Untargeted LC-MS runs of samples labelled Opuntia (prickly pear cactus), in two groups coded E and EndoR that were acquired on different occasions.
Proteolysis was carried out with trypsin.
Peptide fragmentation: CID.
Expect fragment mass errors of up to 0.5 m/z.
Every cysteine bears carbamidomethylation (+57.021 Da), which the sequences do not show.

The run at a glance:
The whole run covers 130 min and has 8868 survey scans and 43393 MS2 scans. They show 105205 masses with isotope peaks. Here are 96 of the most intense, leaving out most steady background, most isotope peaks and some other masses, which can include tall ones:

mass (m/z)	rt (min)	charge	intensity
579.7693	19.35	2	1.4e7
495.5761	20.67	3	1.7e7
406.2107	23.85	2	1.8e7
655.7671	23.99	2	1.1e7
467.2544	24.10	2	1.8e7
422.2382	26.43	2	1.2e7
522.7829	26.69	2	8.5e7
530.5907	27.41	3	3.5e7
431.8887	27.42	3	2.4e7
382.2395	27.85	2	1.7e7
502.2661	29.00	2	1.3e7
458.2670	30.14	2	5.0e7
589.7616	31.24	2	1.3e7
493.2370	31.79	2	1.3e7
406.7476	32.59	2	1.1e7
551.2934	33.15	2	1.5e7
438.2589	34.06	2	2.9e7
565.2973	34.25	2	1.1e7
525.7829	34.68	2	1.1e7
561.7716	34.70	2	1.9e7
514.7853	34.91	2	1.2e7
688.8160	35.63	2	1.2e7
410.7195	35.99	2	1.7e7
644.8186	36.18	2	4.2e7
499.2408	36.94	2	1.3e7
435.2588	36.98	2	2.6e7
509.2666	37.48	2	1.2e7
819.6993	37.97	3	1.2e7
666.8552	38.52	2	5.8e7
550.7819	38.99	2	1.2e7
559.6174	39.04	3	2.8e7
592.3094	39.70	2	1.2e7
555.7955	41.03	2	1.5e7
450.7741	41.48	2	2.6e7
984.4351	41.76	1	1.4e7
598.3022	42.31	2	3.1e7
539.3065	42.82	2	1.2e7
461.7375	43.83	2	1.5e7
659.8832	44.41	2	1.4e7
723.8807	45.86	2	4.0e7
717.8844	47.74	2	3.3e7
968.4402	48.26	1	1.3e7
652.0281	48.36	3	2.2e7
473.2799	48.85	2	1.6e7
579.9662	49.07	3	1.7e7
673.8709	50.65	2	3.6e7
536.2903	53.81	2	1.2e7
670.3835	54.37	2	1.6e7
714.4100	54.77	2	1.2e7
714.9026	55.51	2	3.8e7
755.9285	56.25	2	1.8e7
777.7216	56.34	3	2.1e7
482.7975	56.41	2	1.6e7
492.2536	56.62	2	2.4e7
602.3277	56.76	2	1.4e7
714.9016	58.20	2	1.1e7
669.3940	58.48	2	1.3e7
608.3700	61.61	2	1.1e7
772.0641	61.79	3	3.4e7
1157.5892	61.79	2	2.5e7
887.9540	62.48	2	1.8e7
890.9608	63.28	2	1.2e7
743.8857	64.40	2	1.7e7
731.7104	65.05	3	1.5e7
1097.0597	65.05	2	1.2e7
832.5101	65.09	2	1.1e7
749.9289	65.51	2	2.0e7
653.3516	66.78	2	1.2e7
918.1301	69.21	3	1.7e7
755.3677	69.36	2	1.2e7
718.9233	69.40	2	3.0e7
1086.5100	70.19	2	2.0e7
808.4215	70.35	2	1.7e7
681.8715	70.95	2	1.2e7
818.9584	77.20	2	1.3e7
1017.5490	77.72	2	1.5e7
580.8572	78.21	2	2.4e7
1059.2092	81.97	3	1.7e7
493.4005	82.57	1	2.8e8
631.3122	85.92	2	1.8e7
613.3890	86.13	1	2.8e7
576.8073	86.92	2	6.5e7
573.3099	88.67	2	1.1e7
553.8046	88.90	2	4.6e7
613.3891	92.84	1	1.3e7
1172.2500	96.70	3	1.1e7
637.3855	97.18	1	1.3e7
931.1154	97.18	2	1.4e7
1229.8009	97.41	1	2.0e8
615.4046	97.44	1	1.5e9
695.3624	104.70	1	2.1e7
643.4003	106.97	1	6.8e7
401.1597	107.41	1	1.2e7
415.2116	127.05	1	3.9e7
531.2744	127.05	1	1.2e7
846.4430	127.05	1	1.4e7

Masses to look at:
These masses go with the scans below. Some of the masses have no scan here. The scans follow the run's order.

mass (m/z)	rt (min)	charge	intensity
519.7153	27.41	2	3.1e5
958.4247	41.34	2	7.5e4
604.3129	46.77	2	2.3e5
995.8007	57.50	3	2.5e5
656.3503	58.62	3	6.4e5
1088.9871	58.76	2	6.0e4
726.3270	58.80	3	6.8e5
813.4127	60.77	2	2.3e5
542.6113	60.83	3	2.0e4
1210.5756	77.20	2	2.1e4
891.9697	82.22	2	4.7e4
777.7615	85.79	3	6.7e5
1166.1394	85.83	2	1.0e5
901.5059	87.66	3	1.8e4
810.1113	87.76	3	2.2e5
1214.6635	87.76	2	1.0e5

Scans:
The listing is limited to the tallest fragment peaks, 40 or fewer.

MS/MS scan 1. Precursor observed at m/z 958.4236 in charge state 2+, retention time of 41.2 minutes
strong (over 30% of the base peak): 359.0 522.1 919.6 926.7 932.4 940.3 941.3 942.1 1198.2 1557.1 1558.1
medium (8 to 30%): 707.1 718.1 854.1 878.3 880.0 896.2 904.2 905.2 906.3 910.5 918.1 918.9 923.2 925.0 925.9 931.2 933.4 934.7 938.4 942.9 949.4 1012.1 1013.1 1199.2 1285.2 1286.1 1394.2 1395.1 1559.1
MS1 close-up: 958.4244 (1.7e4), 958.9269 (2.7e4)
Call: ADALM(+15.99)LSGESAM(+15.99)GQYPDK (0.99)
Interpreted peaks: y3 359.0; y4 522.1; y6 707.1; y7 854.1; y8 925.0; y9 1012.1; y11 1198.2; y12 1285.2; b7 718.1; b9 904.2; b14 1394.2; prec-H2O²⁺ 949.4; b9 iso1 905.2; y9 iso1 1013.1; y11 iso1 1199.2; y12 iso1 1286.1; b14 iso1 1395.1

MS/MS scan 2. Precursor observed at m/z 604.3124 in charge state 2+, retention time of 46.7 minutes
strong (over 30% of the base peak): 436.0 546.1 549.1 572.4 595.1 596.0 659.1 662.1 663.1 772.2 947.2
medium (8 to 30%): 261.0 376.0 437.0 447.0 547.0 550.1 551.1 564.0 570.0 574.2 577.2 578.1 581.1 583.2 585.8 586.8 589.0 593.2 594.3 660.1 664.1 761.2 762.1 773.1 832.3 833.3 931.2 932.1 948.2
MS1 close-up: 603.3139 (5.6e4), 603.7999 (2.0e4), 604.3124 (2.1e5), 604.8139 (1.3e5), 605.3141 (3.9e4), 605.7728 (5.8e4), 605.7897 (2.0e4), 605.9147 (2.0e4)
Call: M(+15.99)LDAVLLNM(+15.99)R (0.50); else M(+15.99)LDAVLINM(+15.99)R (0.50)
Mass alone cannot separate the I and L versions.
Interpreted peaks under the best match: y3 436.0; y4 549.1; y5 662.1; y6 761.2; y7 832.3; y8 947.2; b2 261.0; b3 376.0; b4 447.0; b5 546.1; b6 659.1; b7 772.2; prec-H2O²⁺ 595.1; y3 iso1 437.0; b5 iso1 547.0; y4 iso1 550.1; b6 iso1 660.1; y6 iso1 762.1; b7 iso1 773.1; y8 iso1 948.2

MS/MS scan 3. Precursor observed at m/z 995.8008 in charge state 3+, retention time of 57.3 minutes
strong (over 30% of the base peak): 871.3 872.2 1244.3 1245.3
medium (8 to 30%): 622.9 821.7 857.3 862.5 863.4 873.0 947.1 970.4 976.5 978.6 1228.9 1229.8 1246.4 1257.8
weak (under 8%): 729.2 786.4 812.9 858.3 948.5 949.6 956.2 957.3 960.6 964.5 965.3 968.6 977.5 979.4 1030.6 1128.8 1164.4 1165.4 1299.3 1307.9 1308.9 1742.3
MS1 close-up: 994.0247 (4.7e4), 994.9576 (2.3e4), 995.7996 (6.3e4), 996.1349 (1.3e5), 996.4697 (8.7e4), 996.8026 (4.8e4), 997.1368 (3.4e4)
Call: GAM(+15.99)DPSNYYAHGYQAVPGYVVAEGTPVR (0.90)
Interpreted peaks: y7 729.2; y12 1244.3; y12²⁺ 622.9; b14²⁺ 786.4; b15²⁺ 821.7; b16²⁺ 871.3; b18²⁺ 948.5; b22²⁺ 1164.4; b23²⁺ 1228.9; b24²⁺ 1257.8; b25²⁺ 1307.9; b15-H2O²⁺ 812.9; b16-H2O²⁺ 862.5; b25-H2O²⁺ 1299.3; y12 iso1 1245.3

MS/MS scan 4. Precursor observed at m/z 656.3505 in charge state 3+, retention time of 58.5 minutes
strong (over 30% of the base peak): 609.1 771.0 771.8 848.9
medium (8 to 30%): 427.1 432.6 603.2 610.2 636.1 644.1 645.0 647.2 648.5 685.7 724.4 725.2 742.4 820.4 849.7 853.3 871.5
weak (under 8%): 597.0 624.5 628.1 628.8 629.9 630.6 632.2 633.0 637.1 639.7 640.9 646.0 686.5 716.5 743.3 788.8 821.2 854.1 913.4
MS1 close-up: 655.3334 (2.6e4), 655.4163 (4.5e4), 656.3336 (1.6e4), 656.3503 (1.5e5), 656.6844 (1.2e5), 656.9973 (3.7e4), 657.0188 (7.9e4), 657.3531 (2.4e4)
Call: AAQGVGLDYLDIPHTQIR (0.90)
Interpreted peaks: y11²⁺ 685.7; y12²⁺ 742.4; y13²⁺ 771.0; y14²⁺ 820.4; y15²⁺ 848.9; b5 427.1; b13-H2O²⁺ 648.5; b12²⁺ or y16³⁺ 609.1

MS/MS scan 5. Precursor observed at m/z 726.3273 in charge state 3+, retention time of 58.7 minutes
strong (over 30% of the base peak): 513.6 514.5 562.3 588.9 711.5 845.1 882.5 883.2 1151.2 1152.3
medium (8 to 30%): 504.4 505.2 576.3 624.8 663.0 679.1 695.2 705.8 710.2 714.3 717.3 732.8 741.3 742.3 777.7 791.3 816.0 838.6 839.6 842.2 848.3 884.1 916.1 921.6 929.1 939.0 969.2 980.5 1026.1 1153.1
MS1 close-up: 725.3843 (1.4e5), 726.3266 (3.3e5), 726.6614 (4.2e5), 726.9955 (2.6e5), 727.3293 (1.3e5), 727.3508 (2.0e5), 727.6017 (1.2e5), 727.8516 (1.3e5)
Call: GDYFLVGHDFPSYM(+15.99)DAQAK (0.99)
Interpreted peaks: y6 679.1; y7 842.2; y8 929.1; y9 1026.1; y9²⁺ 513.6; y14²⁺ 791.3; y16²⁺ 921.6; b6 695.2; b10 1151.2; b10²⁺ 576.3; b11²⁺ 624.8; b16²⁺ 916.1; b17²⁺ 980.5

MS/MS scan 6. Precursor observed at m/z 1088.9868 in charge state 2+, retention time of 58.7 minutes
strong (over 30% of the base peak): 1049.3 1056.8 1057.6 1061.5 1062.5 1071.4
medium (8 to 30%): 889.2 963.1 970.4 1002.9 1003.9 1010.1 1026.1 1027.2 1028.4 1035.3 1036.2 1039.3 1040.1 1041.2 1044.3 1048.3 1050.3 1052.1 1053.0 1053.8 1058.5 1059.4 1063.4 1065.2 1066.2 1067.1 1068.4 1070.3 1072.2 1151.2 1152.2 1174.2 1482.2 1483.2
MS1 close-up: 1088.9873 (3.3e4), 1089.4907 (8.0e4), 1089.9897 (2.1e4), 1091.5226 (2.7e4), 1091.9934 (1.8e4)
Call: GDYFLVGHDFPSYM(+15.99)DAQAK (0.60); else another sequence or form (0.40)
Interpreted peaks: y9 1026.1; y17²⁺ 1002.9; b8 889.2; b10 1151.2; y9 iso1 1027.2; b10 iso1 1152.2

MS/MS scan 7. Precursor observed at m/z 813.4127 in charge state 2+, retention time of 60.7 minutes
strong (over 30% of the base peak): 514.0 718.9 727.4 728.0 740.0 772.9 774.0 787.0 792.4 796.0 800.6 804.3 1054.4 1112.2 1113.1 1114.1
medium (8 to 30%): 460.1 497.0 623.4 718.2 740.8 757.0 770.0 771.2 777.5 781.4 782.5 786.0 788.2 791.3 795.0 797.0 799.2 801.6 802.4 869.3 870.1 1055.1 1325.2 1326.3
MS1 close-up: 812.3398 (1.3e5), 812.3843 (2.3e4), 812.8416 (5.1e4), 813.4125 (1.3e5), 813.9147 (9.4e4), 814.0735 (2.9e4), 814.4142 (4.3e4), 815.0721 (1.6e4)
Call: TAQNVNEVFYEIAK (0.90)
Interpreted peaks: y4 460.1; y6 770.0; y7 869.3; y9 1112.2; y12²⁺ 727.4; b5 514.0; b7 757.0; y12-H2O²⁺ 718.2; b5-NH3 497.0; prec-H2O²⁺ 804.3; y9 iso1 1113.1

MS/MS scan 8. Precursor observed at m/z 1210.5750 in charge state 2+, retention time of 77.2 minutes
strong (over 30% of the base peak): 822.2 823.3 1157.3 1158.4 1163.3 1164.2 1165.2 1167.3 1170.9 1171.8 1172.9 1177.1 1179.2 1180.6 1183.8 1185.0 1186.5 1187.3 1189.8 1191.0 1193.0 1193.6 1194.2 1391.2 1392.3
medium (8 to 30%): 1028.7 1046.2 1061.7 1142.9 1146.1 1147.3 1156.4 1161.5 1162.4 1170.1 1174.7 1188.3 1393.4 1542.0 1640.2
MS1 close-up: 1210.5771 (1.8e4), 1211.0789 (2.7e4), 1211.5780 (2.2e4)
Call: DM(+15.99)LYNQTFNLDQVSFAAEGLK (0.30); else DM(+15.99)LYNQTFNLDQVSFAAEGIK (0.30); else LMSMWLDRETGAKCYMLSAR as its M+1 isotope (0.10); else another sequence or form (0.30)
Interpreted peaks under the best match: y8 822.2; y11 1164.2; y13 1391.2; y11-NH3 1147.3; y8 iso1 823.3; y11 iso1 1165.2

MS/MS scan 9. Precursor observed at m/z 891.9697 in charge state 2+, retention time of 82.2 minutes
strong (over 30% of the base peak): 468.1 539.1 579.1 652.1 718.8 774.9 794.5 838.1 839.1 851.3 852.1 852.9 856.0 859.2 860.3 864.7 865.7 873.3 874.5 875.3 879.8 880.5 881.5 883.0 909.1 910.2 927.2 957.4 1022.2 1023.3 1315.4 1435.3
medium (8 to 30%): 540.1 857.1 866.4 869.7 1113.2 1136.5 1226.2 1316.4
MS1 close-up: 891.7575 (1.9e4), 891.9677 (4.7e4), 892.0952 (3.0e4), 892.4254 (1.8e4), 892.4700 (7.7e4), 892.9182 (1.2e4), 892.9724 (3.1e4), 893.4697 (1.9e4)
Call: TVSDSLSALAWIAYTGK (0.90)
Interpreted peaks: y4 468.1; y5 539.1; y6 652.1; y7 838.1; y8 909.1; y9 1022.2; b13 1315.4; b11-H2O 1113.2; b12-H2O 1226.2; prec-H2O²⁺ 883.0; b13 iso1 1316.4

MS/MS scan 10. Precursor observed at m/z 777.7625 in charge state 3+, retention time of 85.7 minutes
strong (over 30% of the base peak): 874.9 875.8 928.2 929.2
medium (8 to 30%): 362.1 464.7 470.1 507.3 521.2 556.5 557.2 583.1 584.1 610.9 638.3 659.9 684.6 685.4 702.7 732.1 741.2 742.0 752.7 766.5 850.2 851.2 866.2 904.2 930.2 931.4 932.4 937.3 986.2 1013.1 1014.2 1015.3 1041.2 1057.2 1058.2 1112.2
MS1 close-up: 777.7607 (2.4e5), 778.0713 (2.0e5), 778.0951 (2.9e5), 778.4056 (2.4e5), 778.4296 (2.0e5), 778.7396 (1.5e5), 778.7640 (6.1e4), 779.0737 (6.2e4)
Call: LQDILPGIINQLGPDNLDNLR (0.90)
Interpreted peaks: y9 1013.1; y9²⁺ 507.3; y12²⁺ 684.6; y13²⁺ 741.2; y16²⁺ 874.9; y17²⁺ 931.4; b4 470.1; b5 583.1; b8 850.2; b12²⁺ 659.9

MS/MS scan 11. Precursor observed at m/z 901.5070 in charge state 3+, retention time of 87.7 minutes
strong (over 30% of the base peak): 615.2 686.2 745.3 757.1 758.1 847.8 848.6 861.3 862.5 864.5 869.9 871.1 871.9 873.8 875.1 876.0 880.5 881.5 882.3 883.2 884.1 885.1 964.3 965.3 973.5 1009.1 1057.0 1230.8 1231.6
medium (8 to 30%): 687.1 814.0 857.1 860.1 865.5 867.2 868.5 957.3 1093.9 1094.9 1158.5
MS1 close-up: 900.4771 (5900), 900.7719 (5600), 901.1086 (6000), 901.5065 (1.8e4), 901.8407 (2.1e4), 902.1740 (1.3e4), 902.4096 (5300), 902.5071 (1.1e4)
Call: EKLDSTVLSQPAIYVTSLAAVEVLR (0.70); else EKLDSTVISQPAIYVTSLAAVEVLR (0.20)
Mass alone cannot separate the I and L versions.
Interpreted peaks under the best match: y5 615.2; y6 686.2; y7 757.1; y9 957.3; b16²⁺ 873.8; b19²⁺ 1009.1; b21²⁺ 1093.9; b22²⁺ 1158.5; b15-H2O²⁺ 814.0; b18²⁺ or b9 973.5; y6 iso1 687.1

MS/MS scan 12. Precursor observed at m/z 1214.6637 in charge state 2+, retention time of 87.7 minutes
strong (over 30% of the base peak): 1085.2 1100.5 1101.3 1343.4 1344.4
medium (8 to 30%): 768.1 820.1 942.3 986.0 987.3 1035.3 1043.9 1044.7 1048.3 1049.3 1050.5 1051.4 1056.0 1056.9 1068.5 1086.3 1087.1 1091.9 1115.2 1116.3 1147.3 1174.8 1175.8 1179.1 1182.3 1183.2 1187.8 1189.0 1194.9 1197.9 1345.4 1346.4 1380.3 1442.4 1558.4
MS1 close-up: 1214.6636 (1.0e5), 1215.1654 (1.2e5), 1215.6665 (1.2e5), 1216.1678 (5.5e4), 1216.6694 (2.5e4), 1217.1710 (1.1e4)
Call: M(+15.99)GIPVEEVDVPVVGGHAGITILPL (0.90)
Interpreted peaks: y11 1048.3; y12 1147.3; y14 1343.4; y15 1442.4; y21²⁺ 1056.0; b9 986.0; b10 1085.2; b11 1182.3; b13 1380.3; b21²⁺ 1043.9; b22²⁺ 1100.5; y11 iso1 1049.3; b10 iso1 1086.3

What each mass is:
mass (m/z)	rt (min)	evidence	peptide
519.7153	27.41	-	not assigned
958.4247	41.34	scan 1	ADALM(+15.99)LSGESAM(+15.99)GQYPDK
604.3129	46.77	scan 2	M(+15.99)LDAVLLNM(+15.99)R (I or L uncertain)
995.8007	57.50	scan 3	GAM(+15.99)DPSNYYAHGYQAVPGYVVAEGTPVR
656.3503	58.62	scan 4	AAQGVGLDYLDIPHTQIR
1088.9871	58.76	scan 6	GDYFLVGHDFPSYM(+15.99)DAQAK (uncertain)
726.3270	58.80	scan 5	GDYFLVGHDFPSYM(+15.99)DAQAK
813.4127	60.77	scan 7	TAQNVNEVFYEIAK
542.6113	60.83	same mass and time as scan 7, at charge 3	TAQNVNEVFYEIAK
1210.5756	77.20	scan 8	DM(+15.99)LYNQTFNLDQVSFAAEGLK (only a guess)
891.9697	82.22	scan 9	TVSDSLSALAWIAYTGK
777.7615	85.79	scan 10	LQDILPGIINQLGPDNLDNLR
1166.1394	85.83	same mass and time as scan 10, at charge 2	LQDILPGIINQLGPDNLDNLR
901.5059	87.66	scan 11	EKLDSTVLSQPAIYVTSLAAVEVLR (I or L uncertain)
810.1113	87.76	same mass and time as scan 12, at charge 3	M(+15.99)GIPVEEVDVPVVGGHAGITILPL
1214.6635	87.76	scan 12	M(+15.99)GIPVEEVDVPVVGGHAGITILPL